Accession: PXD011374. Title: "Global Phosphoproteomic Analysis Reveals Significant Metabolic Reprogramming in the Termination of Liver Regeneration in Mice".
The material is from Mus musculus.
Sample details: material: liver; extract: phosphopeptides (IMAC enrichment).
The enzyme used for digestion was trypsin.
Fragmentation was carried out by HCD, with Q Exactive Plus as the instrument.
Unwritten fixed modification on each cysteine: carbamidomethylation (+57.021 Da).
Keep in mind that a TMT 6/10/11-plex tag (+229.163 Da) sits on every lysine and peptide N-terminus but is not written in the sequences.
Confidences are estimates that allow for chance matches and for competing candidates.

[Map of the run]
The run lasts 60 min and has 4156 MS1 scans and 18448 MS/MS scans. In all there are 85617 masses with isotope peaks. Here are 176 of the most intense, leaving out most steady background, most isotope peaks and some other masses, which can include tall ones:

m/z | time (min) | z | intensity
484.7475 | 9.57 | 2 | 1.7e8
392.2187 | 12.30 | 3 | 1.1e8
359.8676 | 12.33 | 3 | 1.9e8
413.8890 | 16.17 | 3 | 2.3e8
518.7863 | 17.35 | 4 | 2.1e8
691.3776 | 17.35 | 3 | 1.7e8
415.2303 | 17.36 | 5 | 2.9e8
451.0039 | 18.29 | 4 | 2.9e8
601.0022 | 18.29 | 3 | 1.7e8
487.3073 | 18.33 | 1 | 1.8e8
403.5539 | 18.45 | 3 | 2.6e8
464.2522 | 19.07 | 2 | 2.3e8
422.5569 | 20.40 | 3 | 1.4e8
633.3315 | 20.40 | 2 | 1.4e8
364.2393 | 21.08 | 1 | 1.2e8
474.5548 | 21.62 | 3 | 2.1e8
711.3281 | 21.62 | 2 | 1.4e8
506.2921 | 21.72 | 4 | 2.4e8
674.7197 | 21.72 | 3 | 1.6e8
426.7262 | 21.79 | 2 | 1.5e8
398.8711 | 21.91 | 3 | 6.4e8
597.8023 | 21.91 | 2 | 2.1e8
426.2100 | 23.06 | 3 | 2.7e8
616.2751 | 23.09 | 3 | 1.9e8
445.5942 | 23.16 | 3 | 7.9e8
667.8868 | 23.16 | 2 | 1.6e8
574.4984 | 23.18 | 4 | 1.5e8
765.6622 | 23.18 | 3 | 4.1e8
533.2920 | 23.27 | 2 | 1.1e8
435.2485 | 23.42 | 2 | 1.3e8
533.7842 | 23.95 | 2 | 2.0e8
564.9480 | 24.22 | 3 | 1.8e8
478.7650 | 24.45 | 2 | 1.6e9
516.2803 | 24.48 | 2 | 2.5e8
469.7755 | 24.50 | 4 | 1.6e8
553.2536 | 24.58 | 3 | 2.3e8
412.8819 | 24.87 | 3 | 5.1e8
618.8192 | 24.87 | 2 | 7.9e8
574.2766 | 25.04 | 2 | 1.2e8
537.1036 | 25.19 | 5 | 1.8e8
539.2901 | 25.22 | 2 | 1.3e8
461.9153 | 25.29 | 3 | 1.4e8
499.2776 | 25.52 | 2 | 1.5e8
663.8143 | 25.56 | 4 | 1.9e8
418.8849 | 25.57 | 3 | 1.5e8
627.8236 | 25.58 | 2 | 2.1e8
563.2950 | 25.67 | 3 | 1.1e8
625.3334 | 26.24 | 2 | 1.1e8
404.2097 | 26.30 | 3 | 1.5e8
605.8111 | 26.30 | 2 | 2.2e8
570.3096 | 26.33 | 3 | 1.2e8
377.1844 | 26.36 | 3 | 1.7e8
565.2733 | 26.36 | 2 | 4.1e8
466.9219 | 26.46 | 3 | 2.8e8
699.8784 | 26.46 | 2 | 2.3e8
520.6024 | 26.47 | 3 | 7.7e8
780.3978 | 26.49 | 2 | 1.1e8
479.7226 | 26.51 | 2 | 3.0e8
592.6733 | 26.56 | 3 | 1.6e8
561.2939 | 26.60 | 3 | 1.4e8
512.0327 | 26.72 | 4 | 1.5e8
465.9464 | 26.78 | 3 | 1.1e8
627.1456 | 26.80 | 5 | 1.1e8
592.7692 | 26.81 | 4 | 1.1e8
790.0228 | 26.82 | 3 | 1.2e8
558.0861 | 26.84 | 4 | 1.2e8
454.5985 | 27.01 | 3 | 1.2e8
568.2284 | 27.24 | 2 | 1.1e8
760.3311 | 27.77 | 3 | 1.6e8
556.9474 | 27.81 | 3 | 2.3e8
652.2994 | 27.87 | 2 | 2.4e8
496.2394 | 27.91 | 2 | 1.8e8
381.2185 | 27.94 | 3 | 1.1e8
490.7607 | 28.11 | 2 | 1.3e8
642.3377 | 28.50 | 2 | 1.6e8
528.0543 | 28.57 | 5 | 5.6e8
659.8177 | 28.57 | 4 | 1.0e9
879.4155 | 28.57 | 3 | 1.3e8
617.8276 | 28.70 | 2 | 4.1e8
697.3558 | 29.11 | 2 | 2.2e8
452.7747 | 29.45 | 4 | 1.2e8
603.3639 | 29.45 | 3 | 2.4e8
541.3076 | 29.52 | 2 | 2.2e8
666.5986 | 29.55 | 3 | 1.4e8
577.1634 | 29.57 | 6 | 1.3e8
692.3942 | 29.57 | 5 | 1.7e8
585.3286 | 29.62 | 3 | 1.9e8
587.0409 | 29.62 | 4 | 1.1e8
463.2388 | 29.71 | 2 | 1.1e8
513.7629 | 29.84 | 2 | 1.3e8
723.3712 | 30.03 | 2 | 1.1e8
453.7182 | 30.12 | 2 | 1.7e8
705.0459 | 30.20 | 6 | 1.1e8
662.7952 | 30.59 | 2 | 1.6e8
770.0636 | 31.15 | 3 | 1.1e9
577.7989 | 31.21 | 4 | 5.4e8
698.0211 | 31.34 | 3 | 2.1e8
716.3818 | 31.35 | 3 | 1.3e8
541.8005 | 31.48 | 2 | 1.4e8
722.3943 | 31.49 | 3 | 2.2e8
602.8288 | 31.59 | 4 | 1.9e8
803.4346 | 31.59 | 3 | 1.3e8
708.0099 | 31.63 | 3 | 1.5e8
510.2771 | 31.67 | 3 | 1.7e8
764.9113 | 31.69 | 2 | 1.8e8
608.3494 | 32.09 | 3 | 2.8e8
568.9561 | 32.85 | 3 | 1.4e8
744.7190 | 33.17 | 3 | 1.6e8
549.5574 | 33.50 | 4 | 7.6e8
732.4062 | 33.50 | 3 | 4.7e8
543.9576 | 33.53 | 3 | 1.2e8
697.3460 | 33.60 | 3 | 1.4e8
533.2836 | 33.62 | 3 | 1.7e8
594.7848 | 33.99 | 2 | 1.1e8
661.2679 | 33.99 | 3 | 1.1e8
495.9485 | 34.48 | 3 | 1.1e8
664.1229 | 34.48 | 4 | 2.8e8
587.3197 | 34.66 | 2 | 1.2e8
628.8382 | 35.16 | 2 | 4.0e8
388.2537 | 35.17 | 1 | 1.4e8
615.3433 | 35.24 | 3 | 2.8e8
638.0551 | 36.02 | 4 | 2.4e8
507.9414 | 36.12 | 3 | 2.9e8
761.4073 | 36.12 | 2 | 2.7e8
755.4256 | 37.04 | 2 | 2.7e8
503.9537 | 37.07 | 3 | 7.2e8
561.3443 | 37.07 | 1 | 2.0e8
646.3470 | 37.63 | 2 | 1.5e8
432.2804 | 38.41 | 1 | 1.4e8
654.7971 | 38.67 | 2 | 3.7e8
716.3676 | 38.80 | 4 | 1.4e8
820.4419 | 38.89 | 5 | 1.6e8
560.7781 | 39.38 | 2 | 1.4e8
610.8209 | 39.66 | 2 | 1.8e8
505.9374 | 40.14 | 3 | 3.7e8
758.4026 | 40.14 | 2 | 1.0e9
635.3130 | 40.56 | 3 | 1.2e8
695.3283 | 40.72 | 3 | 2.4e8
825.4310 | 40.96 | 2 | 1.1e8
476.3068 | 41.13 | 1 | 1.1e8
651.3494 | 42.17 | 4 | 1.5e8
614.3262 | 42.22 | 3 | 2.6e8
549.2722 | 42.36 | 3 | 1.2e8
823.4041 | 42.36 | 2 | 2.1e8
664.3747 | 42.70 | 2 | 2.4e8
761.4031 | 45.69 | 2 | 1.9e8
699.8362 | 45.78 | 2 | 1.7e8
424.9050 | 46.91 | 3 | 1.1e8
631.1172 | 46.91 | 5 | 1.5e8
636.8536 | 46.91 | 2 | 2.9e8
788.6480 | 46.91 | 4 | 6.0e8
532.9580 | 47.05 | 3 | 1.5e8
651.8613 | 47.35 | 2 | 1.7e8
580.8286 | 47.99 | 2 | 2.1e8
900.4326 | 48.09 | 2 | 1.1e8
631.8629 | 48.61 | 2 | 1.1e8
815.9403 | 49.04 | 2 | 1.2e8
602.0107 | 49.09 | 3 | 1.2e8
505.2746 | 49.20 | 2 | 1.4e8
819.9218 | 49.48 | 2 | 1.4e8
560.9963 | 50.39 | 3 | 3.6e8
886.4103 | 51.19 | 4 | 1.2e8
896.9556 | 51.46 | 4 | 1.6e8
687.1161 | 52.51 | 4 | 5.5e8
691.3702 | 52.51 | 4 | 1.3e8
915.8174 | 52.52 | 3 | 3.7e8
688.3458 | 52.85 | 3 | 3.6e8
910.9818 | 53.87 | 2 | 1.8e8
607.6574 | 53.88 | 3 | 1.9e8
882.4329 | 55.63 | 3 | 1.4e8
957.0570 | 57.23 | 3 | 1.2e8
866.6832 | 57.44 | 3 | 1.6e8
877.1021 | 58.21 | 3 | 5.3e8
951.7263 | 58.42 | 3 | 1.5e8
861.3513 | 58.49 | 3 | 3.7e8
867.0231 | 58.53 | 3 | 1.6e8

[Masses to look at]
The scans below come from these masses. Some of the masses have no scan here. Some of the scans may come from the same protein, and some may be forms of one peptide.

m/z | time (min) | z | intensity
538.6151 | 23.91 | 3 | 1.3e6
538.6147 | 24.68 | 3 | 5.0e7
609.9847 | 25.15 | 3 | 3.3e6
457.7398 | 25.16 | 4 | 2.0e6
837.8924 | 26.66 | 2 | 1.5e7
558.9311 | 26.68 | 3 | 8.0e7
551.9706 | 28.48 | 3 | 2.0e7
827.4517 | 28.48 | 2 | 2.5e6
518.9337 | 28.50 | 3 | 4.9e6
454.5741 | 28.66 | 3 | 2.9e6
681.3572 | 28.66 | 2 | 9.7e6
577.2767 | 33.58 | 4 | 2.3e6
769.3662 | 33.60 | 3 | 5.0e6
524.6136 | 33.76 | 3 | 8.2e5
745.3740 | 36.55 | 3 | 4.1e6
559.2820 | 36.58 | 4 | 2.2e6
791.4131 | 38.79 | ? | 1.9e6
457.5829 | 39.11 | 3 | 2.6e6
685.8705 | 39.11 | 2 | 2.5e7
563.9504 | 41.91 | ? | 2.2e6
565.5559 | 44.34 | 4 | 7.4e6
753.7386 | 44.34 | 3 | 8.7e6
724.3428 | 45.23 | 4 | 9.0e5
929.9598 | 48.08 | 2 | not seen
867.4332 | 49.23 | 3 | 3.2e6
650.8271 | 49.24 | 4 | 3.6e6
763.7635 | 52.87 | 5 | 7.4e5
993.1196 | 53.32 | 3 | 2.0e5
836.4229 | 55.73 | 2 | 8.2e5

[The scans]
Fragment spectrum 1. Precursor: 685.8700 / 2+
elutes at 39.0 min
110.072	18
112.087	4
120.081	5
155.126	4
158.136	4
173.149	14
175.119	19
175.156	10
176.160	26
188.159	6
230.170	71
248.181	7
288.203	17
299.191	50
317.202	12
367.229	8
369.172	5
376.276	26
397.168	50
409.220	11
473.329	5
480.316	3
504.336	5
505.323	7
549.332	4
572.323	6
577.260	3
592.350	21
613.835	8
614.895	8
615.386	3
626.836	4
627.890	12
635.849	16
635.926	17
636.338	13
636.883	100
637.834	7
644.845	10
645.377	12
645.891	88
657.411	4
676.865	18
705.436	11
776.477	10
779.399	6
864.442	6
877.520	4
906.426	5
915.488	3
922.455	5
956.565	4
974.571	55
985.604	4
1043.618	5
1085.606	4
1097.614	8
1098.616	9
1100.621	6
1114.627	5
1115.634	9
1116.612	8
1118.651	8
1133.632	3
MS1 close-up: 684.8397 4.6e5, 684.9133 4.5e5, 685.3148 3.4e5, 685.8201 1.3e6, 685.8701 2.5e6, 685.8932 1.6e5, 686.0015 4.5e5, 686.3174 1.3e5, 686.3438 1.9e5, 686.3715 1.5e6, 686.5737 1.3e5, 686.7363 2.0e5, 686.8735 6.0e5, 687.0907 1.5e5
Interpreted peaks: 230.170 cleaved tag, 369.172 a1, 376.276 y1, 397.168 b1, 505.323 y2, 577.260 b3-H2O, 592.350 y3, 636.883 p-H3PO4++, 676.865 p-H2O++, 705.436 y4, 776.477 y5, 779.399 b5, 877.520 y6, 956.565 y7-H2O, 974.571 y7
Proposed sequence: S[Phospho]PTALSEK
Probability correct: 99%
Close rivals: n/a

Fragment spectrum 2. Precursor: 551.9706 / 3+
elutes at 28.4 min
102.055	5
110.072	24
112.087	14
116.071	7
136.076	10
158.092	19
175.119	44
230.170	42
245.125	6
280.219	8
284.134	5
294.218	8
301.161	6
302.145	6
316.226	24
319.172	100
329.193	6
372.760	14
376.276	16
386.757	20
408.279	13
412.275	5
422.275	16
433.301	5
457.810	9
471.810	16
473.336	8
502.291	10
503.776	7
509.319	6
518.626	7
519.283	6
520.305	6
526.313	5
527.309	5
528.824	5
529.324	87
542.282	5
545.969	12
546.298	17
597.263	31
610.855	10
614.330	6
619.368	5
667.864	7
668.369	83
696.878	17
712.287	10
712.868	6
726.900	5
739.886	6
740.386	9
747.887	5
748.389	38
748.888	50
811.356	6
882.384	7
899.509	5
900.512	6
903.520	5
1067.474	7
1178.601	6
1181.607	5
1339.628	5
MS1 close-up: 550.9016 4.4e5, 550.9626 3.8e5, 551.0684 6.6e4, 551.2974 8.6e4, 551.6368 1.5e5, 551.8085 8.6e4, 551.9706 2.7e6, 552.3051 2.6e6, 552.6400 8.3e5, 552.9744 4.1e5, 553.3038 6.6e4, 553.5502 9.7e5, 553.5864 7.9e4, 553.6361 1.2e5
Interpreted peaks: 112.087 immonium R-NH3, 136.076 immonium Y, 158.092 y1-NH3, 175.119 y1, 230.170 cleaved tag, 245.125 y2-NH3, 294.218 b1++, 301.161 y3-H2O, 302.145 y3-NH3, 319.172 y3, 386.757 b3++, 422.275 b4++, 471.810 b5++, 529.324 b6++, 545.969 p-H2O+++, 546.298 p-NH3+++, 597.263 y5, 610.855 b7++, 668.369 b8++, 696.878 b9++, 712.287 y6, 811.356 y7, 1067.474 y10
Proposed sequence: KGQAVDYDGSR
Probability correct: 99%
Close rivals: n/a

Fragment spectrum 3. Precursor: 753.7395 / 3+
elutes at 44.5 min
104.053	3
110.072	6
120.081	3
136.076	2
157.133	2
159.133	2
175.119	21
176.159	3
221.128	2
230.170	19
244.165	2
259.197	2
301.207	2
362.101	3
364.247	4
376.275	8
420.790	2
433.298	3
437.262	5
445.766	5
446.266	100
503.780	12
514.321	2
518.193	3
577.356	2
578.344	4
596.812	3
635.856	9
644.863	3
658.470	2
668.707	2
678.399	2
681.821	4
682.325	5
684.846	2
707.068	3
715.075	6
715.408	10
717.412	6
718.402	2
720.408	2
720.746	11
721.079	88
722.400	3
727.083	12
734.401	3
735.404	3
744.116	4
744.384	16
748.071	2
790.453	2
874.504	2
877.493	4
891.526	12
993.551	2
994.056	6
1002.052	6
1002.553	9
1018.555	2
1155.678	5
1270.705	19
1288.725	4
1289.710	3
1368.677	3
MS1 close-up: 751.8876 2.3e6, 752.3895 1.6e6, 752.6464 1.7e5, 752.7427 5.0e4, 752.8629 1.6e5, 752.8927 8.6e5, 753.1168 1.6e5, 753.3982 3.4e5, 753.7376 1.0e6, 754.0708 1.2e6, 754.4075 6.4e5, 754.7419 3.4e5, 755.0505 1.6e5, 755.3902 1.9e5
Interpreted peaks: 120.081 immonium F, 175.119 y1, 230.170 cleaved tag, 301.207 b1, 364.247 b3-H3PO4++, 420.790 b4-H3PO4++, 437.262 y5-H2O++, 446.266 y5++, 503.780 y6++, 578.344 b7-H3PO4++, 596.812 y8++, 635.856 b8-H3PO4++, 658.470 b2, 684.846 b8++, 717.412 internal DPFK, 721.079 p-H3PO4+++, 874.504 y5-NH3, 891.526 y5, 994.056 b12-H3PO4++, 1155.678 b7-H3PO4, 1270.705 b8-H3PO4, 1368.677 b8
Proposed sequence: AKS[Phospho]IEADDPFKDR
Probability correct: 99%
Close rivals: n/a

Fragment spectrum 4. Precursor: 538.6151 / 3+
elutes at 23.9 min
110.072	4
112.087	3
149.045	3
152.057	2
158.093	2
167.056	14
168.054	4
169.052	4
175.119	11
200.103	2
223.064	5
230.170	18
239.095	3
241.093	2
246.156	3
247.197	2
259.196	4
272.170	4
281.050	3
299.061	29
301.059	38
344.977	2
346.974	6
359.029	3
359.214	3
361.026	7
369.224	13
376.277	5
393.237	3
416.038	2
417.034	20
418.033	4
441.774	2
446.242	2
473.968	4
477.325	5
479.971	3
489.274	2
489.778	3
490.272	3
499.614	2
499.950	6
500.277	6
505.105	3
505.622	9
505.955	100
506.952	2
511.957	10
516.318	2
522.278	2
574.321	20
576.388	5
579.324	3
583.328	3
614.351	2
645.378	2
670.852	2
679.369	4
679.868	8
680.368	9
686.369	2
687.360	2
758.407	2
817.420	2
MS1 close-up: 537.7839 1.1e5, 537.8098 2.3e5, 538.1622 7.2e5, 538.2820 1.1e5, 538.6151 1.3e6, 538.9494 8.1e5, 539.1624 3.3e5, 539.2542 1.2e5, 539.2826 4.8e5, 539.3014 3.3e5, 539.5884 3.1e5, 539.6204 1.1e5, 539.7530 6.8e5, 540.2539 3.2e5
Interpreted peaks: 112.087 immonium R-NH3, 158.093 y1-NH3, 175.119 y1, 230.170 cleaved tag, 272.170 y2, 359.214 b1, 369.224 y3, 441.774 y6-H3PO4++, 446.242 b2, 505.955 p-H3PO4+++, 574.321 b7-H3PO4++, 579.324 y9-H3PO4++
Proposed sequence: ESTSSKS[Phospho]PPR
Probability correct: 85%
Close rivals: ESTSS[Phospho]KSPPR, 10%
Same sequence; the site is what is uncertain.

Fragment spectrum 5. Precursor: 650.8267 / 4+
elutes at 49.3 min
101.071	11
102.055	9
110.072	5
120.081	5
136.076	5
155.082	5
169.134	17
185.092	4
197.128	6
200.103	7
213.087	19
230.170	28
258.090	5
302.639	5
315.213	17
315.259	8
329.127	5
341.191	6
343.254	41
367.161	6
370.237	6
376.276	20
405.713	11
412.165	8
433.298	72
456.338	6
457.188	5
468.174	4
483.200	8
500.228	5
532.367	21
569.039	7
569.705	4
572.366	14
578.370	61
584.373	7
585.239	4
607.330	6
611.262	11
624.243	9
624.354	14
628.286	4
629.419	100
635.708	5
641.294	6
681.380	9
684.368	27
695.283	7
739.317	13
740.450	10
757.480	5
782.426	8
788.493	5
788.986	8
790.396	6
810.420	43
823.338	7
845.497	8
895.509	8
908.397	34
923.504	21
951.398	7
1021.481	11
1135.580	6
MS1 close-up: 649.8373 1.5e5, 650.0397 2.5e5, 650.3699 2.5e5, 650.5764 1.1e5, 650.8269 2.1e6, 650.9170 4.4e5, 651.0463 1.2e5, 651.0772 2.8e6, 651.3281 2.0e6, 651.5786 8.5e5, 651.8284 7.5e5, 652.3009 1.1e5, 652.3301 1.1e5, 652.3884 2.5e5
Interpreted peaks: 101.071 immonium Q, 102.055 immonium E, 155.082 internal PG, 169.134 internal PV-CO, 185.092 internal PD-CO, 197.128 internal PV, 200.103 internal AQ, 213.087 internal PD, 230.170 cleaved tag, 258.090 internal PC, 315.213 y4++, 315.259 a1, 329.127 internal PCA, 343.254 b1, 367.161 internal PDPG, 376.276 y1, 412.165 internal PGPC, 433.298 y2, 457.188 internal PCAQ, 483.200 internal PGPCA, 532.367 y3, 607.330 y9++, 611.262 internal PGPCAQ, 624.243 internal PDPGPC, 624.354 b4-H3PO4, 629.419 y4, 681.380 b5-H3PO4, 684.368 y11++, 740.450 y5-NH3, 757.480 y5, 810.420 b6-H3PO4, 908.397 b6, 923.504 b7-H3PO4, 1021.481 b7, 1135.580 b9-H3PO4
Proposed sequence: LPS[Phospho]DGELPDPGPCAQQPVGK
Probability correct: 99%
Close rivals: n/a

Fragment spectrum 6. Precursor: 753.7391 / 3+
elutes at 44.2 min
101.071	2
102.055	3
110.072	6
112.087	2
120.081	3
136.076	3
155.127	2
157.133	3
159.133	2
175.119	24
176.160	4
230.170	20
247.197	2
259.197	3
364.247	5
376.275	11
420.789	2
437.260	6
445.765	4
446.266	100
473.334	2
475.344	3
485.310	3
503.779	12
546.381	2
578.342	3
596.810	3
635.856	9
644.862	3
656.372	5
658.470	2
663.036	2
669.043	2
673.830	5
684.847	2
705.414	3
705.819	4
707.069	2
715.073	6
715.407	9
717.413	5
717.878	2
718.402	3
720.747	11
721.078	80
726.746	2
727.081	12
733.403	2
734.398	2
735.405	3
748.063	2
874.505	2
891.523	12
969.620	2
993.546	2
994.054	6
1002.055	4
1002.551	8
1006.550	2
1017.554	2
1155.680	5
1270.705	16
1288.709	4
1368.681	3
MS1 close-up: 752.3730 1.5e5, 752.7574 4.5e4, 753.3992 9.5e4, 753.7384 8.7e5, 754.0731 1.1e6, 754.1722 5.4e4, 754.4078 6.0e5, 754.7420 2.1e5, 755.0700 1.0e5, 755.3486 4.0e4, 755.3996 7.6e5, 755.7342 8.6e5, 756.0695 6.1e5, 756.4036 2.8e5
The same precursor as scan 3 and at about the same time. The peaks in common include that scan's b2, b8, b8++, y1, y5, y5++, y6++ and y8++.
Interpreted peaks: 102.055 immonium E, 112.087 immonium R-NH3, 120.081 immonium F, 175.119 y1, 230.170 cleaved tag, 364.247 b3-H3PO4++, 420.789 b4-H3PO4++, 437.260 y5-H2O++, 446.266 y5++, 485.310 b5-H3PO4++, 503.779 y6++, 578.342 b7-H3PO4++, 596.810 y8++, 635.856 b8-H3PO4++, 658.470 b2, 684.847 b8++, 717.413 internal DPFK, 717.878 y10++, 721.078 p-H3PO4+++, 748.063 p-NH3+++, 874.505 y5-NH3, 891.523 y5, 969.620 b5-H3PO4, 994.054 b12-H3PO4++, 1006.550 y6, 1155.680 b7-H3PO4, 1270.705 b8-H3PO4, 1368.681 b8
Proposed sequence: AKS[Phospho]IEADDPFKDR
Probability correct: 99%
Close rivals: n/a

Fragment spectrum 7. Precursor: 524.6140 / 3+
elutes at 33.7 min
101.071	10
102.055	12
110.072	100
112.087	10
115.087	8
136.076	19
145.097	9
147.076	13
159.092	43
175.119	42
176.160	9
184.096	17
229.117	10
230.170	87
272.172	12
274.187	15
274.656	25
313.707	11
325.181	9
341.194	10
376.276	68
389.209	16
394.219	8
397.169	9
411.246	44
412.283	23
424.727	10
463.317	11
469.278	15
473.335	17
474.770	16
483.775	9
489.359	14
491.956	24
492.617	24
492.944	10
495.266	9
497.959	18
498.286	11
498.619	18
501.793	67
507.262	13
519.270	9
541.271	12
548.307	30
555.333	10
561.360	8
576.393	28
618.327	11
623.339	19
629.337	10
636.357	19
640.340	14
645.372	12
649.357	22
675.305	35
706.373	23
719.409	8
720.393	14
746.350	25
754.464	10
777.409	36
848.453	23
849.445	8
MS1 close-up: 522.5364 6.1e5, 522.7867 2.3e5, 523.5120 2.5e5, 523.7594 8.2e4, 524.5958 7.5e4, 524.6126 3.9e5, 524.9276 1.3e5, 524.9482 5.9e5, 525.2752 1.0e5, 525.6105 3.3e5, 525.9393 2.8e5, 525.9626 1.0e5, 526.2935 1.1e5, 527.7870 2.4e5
Interpreted peaks: 110.072 immonium H, 112.087 immonium R-NH3, 175.119 y1, 230.170 cleaved tag, 274.187 y2, 274.656 y4++, 325.181 y5++, 389.209 y7++, 394.219 y3-NH3, 397.169 b1, 411.246 y3, 412.283 b2-H3PO4, 424.727 y8++, 491.956 p-H3PO4+++, 548.307 y4, 623.339 b3, 649.357 y5, 706.373 b4-H2O, 720.393 y6, 754.464 b6-H3PO4, 777.409 y7, 848.453 y8
Proposed sequence: S[Phospho]LLTAGATHHVR
Probability correct: 99%
Close rivals: n/a

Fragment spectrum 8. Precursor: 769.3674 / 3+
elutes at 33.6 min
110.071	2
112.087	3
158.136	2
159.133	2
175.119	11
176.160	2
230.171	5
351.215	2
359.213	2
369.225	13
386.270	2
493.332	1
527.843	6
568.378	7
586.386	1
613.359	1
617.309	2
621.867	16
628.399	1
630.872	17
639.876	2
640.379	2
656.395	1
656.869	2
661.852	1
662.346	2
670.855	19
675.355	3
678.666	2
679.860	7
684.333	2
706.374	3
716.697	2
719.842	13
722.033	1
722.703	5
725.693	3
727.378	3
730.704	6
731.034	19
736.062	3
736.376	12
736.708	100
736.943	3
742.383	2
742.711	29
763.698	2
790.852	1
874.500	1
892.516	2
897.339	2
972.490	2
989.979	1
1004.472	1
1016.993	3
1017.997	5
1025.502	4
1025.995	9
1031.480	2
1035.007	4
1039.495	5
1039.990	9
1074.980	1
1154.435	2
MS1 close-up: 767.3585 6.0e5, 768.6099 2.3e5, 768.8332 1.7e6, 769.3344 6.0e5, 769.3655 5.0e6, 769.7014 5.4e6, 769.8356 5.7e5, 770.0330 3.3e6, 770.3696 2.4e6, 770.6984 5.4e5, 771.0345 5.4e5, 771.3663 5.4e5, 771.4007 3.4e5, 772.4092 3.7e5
Interpreted peaks: 112.087 immonium R-NH3, 175.119 y1, 230.171 cleaved tag, 359.213 b1, 493.332 b4++, 527.843 b5-H3PO4++, 628.399 b3, 656.395 b7-H3PO4++, 736.708 p-H3PO4+++, 763.698 p-NH3+++, 897.339 y6, 1154.435 y8
Proposed sequence: ELRKS[Phospho]QECLCCER
Probability correct: 99%
Close rivals: n/a

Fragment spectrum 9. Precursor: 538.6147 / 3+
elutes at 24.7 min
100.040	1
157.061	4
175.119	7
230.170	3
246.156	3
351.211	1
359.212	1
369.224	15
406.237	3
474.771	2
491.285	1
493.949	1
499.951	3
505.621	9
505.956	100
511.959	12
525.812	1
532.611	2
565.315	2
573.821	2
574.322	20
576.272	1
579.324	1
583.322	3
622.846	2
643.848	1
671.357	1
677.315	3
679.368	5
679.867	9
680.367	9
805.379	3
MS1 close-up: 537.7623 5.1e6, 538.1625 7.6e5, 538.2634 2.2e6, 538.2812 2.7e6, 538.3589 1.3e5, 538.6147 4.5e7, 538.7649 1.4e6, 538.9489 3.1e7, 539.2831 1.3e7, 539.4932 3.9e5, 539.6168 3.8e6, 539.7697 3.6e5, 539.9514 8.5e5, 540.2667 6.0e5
The same precursor as scan 4. Shared peaks include that scan's b1, y1 and y3.
Interpreted peaks: 175.119 y1, 230.170 cleaved tag, 351.211 y3-H2O, 359.212 b1, 369.224 y3, 505.956 p-H3PO4+++, 532.611 p-H2O+++, 574.322 b7-H3PO4++, 579.324 y9-H3PO4++, 622.846 b8-H3PO4++
Proposed sequence: ESTSSKS[Phospho]PPR
Probability correct: 75%
Close rivals: n/a

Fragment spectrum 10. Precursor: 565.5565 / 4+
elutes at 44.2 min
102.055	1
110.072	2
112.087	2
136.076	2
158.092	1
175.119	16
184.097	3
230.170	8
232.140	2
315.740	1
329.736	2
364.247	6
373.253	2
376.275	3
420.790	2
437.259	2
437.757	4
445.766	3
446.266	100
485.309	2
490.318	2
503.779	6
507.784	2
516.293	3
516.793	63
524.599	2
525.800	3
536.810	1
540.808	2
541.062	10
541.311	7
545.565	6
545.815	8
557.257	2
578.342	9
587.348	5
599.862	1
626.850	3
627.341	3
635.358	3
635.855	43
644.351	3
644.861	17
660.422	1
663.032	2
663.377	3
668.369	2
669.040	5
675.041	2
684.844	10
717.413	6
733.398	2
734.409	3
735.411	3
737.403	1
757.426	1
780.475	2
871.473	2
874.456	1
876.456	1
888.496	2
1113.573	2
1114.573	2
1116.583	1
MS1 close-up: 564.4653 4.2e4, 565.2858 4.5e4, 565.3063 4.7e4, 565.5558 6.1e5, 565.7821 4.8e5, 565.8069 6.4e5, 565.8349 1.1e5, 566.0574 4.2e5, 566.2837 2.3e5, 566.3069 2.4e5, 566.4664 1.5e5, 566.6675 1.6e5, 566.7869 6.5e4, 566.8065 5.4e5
Same neutral mass as scan 3, at another charge and at about the same time. Recurring here: scan 3's b8++, y1, y5++ and y6++.
Interpreted peaks: 102.055 immonium E, 112.087 immonium R-NH3, 158.092 y1-NH3, 175.119 y1, 230.170 cleaved tag, 329.736 b2++, 364.247 b3-H3PO4++, 420.790 b4-H3PO4++, 437.259 y5-H2O++, 437.757 y5-NH3++, 446.266 y5++, 485.309 b5-H3PO4++, 503.779 y6++, 541.062 p-H3PO4++++, 541.311 p-H3PO4++++ 13C, 578.342 b7-H3PO4++, 635.855 b8-H3PO4++, 684.844 b8++, 717.413 internal DPFK
Proposed sequence: AKS[Phospho]IEADDPFKDR
Probability correct: 99%
Close rivals: n/a

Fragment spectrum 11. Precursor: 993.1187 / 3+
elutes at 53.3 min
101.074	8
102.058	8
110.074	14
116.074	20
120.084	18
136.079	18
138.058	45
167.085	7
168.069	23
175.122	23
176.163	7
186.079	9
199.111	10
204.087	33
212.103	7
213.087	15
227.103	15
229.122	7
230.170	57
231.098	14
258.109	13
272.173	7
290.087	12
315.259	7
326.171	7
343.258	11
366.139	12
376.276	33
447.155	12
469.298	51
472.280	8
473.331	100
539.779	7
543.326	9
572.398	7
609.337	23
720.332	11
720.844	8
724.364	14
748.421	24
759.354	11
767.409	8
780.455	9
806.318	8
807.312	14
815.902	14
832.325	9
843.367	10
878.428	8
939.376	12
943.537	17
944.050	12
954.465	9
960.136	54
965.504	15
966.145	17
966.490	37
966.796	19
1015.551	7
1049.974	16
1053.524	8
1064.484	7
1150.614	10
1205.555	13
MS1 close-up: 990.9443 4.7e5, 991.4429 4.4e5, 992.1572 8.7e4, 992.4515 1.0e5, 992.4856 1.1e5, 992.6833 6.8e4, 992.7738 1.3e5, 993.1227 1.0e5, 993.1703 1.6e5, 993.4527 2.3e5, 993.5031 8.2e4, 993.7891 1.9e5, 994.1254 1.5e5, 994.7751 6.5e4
Interpreted peaks: 175.122 y1, 230.170 cleaved tag, 315.259 a1, 343.258 b1, 469.298 b3-H3PO4, 609.337 y5, 720.332 y12++, 724.364 y6, 780.455 b6-H3PO4, 843.367 y14++, 878.428 b6, 960.136 p-H3PO4+++, 1049.974 y18++, 1053.524 y9, 1205.555 y21++
Proposed sequence: LGS[Phospho]PVDGLQDMDRDDLTDDSVFTR as its M+1 isotope
Probability correct: 90%
Close rivals: n/a

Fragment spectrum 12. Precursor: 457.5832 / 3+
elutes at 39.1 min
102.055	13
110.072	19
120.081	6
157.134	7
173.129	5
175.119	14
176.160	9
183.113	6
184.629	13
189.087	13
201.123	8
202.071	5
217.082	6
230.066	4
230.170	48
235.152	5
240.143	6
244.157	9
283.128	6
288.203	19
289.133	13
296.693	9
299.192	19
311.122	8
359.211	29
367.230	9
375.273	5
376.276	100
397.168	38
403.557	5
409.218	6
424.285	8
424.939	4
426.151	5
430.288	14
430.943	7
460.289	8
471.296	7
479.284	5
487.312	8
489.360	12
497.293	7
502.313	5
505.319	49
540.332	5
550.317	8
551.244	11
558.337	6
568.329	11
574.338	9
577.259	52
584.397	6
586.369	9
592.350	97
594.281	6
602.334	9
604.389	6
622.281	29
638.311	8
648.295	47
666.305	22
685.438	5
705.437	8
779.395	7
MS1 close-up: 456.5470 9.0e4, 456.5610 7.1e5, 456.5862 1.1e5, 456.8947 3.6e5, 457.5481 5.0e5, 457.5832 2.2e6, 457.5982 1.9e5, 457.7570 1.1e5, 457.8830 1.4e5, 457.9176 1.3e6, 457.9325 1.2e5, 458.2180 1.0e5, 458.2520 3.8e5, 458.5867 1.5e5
Same neutral mass as scan 1, at another charge and at about the same time. Recurring here: that scan's b1, b5, y1, y2, y3 and y4.
Interpreted peaks: 102.055 immonium E, 173.129 internal LS-CO, 183.113 internal LS-H2O, 189.087 internal SE-CO, 201.123 internal LS, 217.082 internal SE, 230.170 cleaved tag, 244.157 y2-H2O++, 376.276 y1, 397.168 b1, 487.312 y2-H2O, 497.293 b3-H3PO4, 505.319 y2, 568.329 b4-H3PO4, 574.338 y3-H2O, 577.259 b3-H2O, 592.350 y3, 638.311 a4, 648.295 b4-H2O, 666.305 b4, 705.437 y4, 779.395 b5
Proposed sequence: S[Phospho]PTALSEK
Probability correct: 99%
Close rivals: n/a

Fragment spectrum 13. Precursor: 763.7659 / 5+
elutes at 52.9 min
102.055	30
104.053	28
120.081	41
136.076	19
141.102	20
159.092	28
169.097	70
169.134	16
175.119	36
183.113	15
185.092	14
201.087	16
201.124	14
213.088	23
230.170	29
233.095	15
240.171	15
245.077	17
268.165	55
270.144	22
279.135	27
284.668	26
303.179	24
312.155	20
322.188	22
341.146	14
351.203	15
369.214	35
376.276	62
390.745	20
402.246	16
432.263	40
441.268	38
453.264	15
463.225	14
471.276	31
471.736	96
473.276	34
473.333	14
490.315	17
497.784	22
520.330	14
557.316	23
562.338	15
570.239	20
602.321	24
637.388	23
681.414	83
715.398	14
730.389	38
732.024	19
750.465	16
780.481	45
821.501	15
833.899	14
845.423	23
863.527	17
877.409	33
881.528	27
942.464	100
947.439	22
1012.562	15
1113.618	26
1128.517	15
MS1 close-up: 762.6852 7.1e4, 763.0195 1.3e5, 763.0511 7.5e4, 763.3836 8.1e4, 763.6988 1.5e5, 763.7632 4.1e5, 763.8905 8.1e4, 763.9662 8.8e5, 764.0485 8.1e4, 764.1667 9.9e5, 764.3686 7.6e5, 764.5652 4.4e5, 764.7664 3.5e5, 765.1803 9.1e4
Interpreted peaks: 102.055 immonium E, 104.053 immonium M, 141.102 internal PA-CO, 169.097 internal PA, 175.119 y1, 183.113 internal VT-H2O, 185.092 internal PS, 201.087 internal EA, 201.124 internal VT, 213.088 internal PD, 230.170 cleaved tag, 233.095 internal TM, 245.077 internal DE, 268.165 internal PAV, 270.144 internal TPA, 303.179 y2, 312.155 internal PVD, 341.146 internal PDQ, 369.214 internal TPAV, 402.246 y3, 453.264 b3-H2O, 463.225 y8-NH3++, 471.276 b3, 471.736 y8++, 473.276 y4, 570.239 internal PVDEE, 602.321 y5, 681.414 b5, 730.389 y6, 780.481 b6, 845.423 y7, 863.527 b7-H2O, 881.528 b7, 942.464 y8, 1012.562 b8, 1113.618 b9, 1128.517 y10
Proposed sequence: GPSPLVTMTPAVPAVT[Phospho]PVDEESSDGEPDQEAVQR
Probability correct: 45%
Close rivals: GPSPLVTMTPAVPAVTPVDEESS[Phospho]DGEPDQEAVQR, 20%; GPSPLVTMTPAVPAVTPVDEES[Phospho]SDGEPDQEAVQR, 20%
Same sequence; the site is what is uncertain.

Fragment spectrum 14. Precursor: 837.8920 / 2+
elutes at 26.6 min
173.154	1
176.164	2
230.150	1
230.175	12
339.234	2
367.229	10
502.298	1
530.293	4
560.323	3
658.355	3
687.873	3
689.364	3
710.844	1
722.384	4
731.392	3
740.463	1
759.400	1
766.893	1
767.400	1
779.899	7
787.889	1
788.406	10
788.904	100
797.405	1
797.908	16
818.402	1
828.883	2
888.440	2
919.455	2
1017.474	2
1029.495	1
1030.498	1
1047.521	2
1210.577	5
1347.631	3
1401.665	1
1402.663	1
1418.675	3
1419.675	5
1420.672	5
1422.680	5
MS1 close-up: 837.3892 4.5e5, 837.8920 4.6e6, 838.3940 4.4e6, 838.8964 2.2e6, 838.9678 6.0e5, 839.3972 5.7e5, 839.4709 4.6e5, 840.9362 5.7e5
Interpreted peaks: 339.234 a1, 367.229 b1, 502.298 a2, 530.293 b2, 560.323 y3-H3PO4, 658.355 b3, 687.873 b7++, 689.364 y4-H3PO4, 722.384 b8-H3PO4++, 759.400 b4, 788.904 p-H3PO4++, 818.402 y5-H3PO4, 828.883 p-H2O++, 888.440 b5, 919.455 y6-H3PO4, 1017.474 b6, 1047.521 y7-H3PO4, 1210.577 y8-H3PO4
Proposed sequence: HYQTEEKS[Phospho]D
Probability correct: 99%
Close rivals: n/a

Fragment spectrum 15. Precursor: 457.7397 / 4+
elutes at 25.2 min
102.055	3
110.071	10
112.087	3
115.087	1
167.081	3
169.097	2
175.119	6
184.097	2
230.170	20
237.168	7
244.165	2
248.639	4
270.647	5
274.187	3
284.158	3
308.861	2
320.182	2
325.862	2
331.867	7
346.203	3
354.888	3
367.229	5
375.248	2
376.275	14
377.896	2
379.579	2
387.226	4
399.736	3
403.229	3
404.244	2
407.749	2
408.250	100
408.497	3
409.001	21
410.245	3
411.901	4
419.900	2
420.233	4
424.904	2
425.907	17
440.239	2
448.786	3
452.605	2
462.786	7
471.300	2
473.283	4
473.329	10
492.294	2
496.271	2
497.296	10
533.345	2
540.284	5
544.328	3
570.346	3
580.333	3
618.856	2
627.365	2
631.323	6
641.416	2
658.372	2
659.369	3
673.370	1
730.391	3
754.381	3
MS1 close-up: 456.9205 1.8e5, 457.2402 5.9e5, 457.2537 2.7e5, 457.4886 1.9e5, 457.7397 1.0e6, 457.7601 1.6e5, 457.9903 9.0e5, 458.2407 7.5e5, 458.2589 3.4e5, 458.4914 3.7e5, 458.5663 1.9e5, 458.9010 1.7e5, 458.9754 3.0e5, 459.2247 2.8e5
Interpreted peaks: 102.055 immonium E, 110.071 immonium H, 230.170 cleaved tag, 237.168 y2++, 248.639 b2++, 284.158 b3++, 308.861 b4+++, 367.229 b1, 376.275 y1, 462.786 b4++, 473.329 y2, 496.271 b2, 497.296 b5-H3PO4++, 631.323 y6++
Proposed sequence: HEAKS[Phospho]PS[Phospho]PK
Probability correct: 99%
Close rivals: n/a

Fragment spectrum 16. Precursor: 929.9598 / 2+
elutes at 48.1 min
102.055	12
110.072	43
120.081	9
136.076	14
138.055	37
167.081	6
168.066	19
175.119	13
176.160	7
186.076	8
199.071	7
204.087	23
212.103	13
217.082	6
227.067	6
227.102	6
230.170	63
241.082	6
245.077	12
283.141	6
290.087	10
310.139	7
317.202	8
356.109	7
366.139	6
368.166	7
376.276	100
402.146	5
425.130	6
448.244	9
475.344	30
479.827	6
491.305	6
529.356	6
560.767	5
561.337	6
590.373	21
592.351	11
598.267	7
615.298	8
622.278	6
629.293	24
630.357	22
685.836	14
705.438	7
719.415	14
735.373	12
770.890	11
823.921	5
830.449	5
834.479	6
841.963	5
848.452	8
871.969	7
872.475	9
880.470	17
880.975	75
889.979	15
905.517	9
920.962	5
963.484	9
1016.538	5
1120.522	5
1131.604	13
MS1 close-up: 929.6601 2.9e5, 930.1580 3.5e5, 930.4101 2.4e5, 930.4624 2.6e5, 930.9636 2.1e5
Interpreted peaks: 230.170 cleaved tag, 317.202 b1, 376.276 y1, 402.146 internal SCGP, 448.244 b2, 880.975 p-H3PO4++, 920.962 p-H2O++, 1016.538 y8-H2O, 1131.604 y9
Proposed sequence: SMLS[Phospho]PSGSCGPIK
Probability correct: 90%
Close rivals: n/a

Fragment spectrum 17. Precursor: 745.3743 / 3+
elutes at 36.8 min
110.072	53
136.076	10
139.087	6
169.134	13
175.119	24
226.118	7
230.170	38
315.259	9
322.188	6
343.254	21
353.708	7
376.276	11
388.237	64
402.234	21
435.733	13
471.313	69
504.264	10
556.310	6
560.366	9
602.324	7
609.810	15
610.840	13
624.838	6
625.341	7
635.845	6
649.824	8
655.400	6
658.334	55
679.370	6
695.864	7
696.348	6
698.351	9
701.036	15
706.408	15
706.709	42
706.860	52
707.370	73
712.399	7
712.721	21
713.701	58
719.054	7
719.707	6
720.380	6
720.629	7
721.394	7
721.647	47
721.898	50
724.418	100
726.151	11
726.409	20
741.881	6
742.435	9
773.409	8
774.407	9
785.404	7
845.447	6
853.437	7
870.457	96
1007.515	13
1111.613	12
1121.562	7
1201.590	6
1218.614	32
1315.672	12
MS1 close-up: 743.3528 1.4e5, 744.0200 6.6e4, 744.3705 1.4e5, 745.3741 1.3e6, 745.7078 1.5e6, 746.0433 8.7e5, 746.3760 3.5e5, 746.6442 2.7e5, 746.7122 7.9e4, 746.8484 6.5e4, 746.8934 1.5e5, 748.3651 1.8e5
Interpreted peaks: 110.072 immonium H, 175.119 y1, 226.118 internal QP, 230.170 cleaved tag, 315.259 a1, 322.188 y2, 343.254 b1, 435.733 y7++, 471.313 b2, 504.264 y8++, 609.810 y10++, 649.824 y11-NH3++, 655.400 b4, 658.334 y11++, 696.348 internal PSNHLF, 698.351 y12-NH3++, 706.860 y12++, 712.721 p-H3PO4+++, 724.418 b5-H3PO4, 773.409 y6, 853.437 y7-NH3, 870.457 y7, 1007.515 y8, 1121.562 y9, 1201.590 y10-NH3, 1218.614 y10, 1315.672 y11
Proposed sequence: IQPSS[Phospho]PPPNHPSNHLFR
Probability correct: 98%
Close rivals: n/a

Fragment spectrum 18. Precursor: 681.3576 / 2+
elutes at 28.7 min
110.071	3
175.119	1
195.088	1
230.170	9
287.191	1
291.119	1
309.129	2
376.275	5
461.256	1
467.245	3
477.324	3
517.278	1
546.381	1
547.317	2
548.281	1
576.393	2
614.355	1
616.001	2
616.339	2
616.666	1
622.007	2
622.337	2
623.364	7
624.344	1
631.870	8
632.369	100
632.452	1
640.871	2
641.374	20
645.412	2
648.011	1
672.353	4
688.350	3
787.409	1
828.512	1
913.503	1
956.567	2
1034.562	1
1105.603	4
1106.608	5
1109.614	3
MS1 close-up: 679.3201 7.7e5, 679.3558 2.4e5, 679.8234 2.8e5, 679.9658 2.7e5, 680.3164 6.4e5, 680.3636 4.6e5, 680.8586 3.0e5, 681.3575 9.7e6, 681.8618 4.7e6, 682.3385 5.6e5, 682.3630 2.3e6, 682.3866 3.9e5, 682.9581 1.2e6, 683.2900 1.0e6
Interpreted peaks: 230.170 cleaved tag, 287.191 b1, 376.275 y1, 461.256 b3, 477.324 y2, 576.393 y3, 632.369 p-H3PO4++, 645.412 y4-H3PO4, 672.353 p-H2O++, 688.350 b6-H3PO4, 787.409 b7-H3PO4
Proposed sequence: GSSSAS[Phospho]VTK
Probability correct: 95%
Close rivals: n/a

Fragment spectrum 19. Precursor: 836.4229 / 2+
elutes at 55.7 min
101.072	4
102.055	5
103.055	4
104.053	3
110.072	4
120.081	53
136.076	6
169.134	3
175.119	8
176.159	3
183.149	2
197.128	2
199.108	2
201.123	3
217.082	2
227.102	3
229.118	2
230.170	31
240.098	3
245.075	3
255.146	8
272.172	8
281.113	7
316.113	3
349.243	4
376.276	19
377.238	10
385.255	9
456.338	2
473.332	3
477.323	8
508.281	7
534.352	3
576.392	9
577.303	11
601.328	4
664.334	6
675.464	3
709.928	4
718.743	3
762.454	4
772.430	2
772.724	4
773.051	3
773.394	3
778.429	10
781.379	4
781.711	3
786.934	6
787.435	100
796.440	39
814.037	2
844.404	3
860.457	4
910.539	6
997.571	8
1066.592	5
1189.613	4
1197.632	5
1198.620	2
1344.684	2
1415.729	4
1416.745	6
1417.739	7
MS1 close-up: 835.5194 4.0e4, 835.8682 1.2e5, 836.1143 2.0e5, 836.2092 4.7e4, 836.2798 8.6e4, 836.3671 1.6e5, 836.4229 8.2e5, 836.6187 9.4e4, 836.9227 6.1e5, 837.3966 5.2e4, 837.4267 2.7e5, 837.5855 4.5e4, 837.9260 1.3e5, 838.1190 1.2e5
Interpreted peaks: 102.055 immonium E, 104.053 immonium M, 120.081 immonium F, 169.134 internal PV-CO, 175.119 y1, 197.128 internal PV, 201.123 internal LS, 217.082 internal SE, 230.170 cleaved tag, 255.146 y2-NH3, 272.172 y2, 349.243 a1, 377.238 b1, 385.255 y3, 508.281 b2, 577.303 b3-H3PO4, 601.328 y5, 664.334 b4-H3PO4, 787.435 p-H3PO4++, 860.457 b6-H3PO4, 910.539 y8, 997.571 y9, 1066.592 y10-H3PO4, 1189.613 b9-H3PO4, 1197.632 y11-H3PO4
Proposed sequence: FMS[Phospho]SPVLSELPR
Probability correct: 95%
Close rivals: n/a

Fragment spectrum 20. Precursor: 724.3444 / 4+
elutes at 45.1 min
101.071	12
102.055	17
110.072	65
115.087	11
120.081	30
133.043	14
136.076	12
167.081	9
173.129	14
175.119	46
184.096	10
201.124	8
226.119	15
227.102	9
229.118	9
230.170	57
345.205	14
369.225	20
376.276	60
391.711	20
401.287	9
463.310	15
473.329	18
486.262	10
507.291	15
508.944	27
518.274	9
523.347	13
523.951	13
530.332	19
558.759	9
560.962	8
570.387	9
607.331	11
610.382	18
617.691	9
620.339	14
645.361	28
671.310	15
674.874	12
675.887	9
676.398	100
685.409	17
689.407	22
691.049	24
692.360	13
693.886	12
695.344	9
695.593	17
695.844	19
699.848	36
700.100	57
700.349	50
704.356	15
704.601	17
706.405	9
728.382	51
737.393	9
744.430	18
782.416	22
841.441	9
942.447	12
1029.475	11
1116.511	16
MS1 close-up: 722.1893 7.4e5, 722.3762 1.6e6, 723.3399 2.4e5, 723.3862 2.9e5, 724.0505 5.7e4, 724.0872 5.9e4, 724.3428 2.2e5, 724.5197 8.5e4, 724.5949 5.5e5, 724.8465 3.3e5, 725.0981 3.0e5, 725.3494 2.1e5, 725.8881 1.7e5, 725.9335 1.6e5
Interpreted peaks: 101.071 immonium Q, 102.055 immonium E, 110.072 immonium H, 120.081 immonium F, 133.043 immonium C(cam), 175.119 y1, 230.170 cleaved tag, 391.711 y6++, 401.287 y3, 507.291 b6++, 530.332 y4, 558.759 y9++, 607.331 b3, 620.339 b8++, 645.361 y5, 671.310 y11++, 699.848 p-H3PO4++++, 700.100 p-H3PO4++++ 13C, 700.349 p-H3PO4++++ 13C2, 728.382 b10-H3PO4++, 782.416 y6, 942.447 y7, 1029.475 y8, 1116.511 y9
Proposed sequence: ETFLHRPEFS[Phospho]PQSSCHDELLR
Probability correct: 99%
Close rivals: n/a

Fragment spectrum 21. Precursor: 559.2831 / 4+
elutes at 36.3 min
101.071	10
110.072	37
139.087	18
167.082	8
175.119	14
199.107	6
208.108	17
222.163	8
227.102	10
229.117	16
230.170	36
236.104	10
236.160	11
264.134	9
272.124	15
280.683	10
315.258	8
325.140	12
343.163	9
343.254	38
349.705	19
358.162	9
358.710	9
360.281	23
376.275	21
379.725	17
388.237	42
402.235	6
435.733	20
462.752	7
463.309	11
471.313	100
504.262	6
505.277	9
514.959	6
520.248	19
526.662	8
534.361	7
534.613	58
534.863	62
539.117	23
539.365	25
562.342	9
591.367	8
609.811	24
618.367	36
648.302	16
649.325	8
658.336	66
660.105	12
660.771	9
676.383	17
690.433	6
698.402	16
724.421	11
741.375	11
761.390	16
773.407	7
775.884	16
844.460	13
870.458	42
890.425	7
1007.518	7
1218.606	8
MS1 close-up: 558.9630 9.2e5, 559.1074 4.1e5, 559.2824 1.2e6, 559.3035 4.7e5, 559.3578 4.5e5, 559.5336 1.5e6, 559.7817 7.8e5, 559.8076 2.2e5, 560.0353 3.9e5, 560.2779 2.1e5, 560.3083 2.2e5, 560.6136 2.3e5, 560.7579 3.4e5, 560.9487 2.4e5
The same neutral mass as scan 17, at another charge and at about the same time. The peaks in common include that scan's y6, y7, y7++, y8, y8++, y10, y10++ and y11++.
Interpreted peaks: 101.071 immonium Q, 110.072 immonium H, 175.119 y1, 230.170 cleaved tag, 315.258 a1, 343.254 b1, 435.733 y7++, 471.313 b2, 504.262 y8++, 609.811 y10++, 649.325 y11-H2O++, 658.336 y11++, 724.421 b5-H3PO4, 741.375 y13-H3PO4++, 773.407 y6, 870.458 y7, 1007.518 y8, 1218.606 y10
Proposed sequence: IQPSS[Phospho]PPPNHPSNHLFR
Probability correct: 95%
Close rivals: n/a

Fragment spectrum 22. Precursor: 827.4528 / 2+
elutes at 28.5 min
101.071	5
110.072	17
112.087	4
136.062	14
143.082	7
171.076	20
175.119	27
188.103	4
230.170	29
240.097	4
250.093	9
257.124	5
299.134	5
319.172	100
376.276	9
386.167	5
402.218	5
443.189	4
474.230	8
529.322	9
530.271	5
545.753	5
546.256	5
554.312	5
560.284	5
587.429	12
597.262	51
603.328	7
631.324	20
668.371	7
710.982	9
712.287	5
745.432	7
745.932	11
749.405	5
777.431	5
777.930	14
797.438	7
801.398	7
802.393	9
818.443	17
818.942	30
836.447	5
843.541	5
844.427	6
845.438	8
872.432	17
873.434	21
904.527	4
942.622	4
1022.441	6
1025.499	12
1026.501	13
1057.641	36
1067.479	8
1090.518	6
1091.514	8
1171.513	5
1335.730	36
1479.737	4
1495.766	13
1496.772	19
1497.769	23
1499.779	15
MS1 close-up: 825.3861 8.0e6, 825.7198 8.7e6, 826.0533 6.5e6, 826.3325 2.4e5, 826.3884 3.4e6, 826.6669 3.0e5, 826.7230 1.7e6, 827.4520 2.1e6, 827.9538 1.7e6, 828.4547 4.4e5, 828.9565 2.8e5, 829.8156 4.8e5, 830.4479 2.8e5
Same neutral mass as scan 2, at another charge and at about the same time. The peaks in common include scan 2's b6++, b8++, y1, y3, y5, y6 and y10.
Interpreted peaks: 101.071 immonium Q, 112.087 immonium R-NH3, 175.119 y1, 230.170 cleaved tag, 257.124 internal GQA, 299.134 y5++, 319.172 y3, 529.322 b6++, 587.429 b1, 597.262 y5, 668.371 b8++, 712.287 y6, 818.443 p-H2O++, 818.942 p-NH3++, 843.541 b4, 942.622 b5, 1057.641 b6, 1067.479 y10, 1335.730 b8
Proposed sequence: KGQAVDYDGSR
Probability correct: 99%
Close rivals: n/a

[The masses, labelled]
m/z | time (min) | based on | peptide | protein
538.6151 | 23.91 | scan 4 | ESTSSKS[Phospho]PPR (site uncertain) | Gtf2i
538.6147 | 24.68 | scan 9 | ESTSSKS[Phospho]PPR (uncertain) | Gtf2i, if the peptide is right
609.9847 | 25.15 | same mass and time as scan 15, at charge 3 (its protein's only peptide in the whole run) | HEAKS[Phospho]PS[Phospho]PK | Ogfr (rests on one peptide)
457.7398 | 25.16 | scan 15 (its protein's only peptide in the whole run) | HEAKS[Phospho]PS[Phospho]PK | Ogfr (rests on one peptide)
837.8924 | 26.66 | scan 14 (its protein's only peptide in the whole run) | HYQTEEKS[Phospho]D | Gtf2f2 (rests on one peptide)
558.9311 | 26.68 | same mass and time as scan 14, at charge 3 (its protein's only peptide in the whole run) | HYQTEEKS[Phospho]D | Gtf2f2 (rests on one peptide)
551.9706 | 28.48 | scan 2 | KGQAVDYDGSR | Pdia4
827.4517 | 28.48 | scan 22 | KGQAVDYDGSR | Pdia4
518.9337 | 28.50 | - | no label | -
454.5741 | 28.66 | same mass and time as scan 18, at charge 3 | GSSSAS[Phospho]VTK | Dsg2
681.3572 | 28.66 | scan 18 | GSSSAS[Phospho]VTK | Dsg2
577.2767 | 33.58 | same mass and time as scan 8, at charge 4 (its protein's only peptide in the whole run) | ELRKS[Phospho]QECLCCER | Als2cl (rests on one peptide)
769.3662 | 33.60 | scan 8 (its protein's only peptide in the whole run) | ELRKS[Phospho]QECLCCER | Als2cl (rests on one peptide)
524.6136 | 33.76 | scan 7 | S[Phospho]LLTAGATHHVR | Dsg2
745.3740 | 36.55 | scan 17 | IQPSS[Phospho]PPPNHPSNHLFR | Sik3
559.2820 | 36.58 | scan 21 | IQPSS[Phospho]PPPNHPSNHLFR | Sik3
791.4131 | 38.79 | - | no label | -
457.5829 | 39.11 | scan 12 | S[Phospho]PTALSEK | Znf318
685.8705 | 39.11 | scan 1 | S[Phospho]PTALSEK | Znf318
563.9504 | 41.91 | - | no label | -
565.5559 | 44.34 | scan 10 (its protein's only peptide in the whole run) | AKS[Phospho]IEADDPFKDR | Smoc1 (rests on one peptide)
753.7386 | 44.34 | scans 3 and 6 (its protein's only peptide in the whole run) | AKS[Phospho]IEADDPFKDR | Smoc1 (rests on one peptide)
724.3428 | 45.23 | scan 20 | ETFLHRPEFS[Phospho]PQSSCHDELLR | Znf318
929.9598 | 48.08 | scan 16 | SMLS[Phospho]PSGSCGPIK | Gtf2i
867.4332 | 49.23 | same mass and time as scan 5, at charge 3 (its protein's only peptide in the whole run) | LPS[Phospho]DGELPDPGPCAQQPVGK | Bltp3a (rests on one peptide)
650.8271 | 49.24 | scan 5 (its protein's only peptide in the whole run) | LPS[Phospho]DGELPDPGPCAQQPVGK | Bltp3a (rests on one peptide)
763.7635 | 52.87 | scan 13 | GPSPLVTMTPAVPAVT[Phospho]PVDEESSDGEPDQEAVQR (site uncertain) | Sik3
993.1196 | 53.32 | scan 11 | LGS[Phospho]PVDGLQDMDRDDLTDDSVFTR as its M+1 isotope | Znf318
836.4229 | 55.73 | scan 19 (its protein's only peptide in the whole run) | FMS[Phospho]SPVLSELPR | Prr5l (rests on one peptide)

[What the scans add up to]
- Scans 1, 11, 12 and 20: 3 peptides of Zinc finger protein 318 (Znf318, Q99PP2). These scans cover residues 203-226, 260-280 and 1988-1995 of its 2237 residues.
- Scans 4 and 16: 2 peptides of General transcription factor II-I (Gtf2i, Q9ESZ8). These scans cover residues 207-219 and 817-826 of its 998 residues. Scan 9 may belong here too.
- Scans 7 and 18: 2 peptides of Desmoglein-2 (Dsg2, O55111). These scans cover residues 704-712 and 729-740 of its 1122 residues.
- Scans 13, 17 and 21: 2 peptides of Serine/threonine-protein kinase SIK3 (Sik3, Q6P4S6). These scans cover residues 570-603 and 775-791 of its 1369 residues.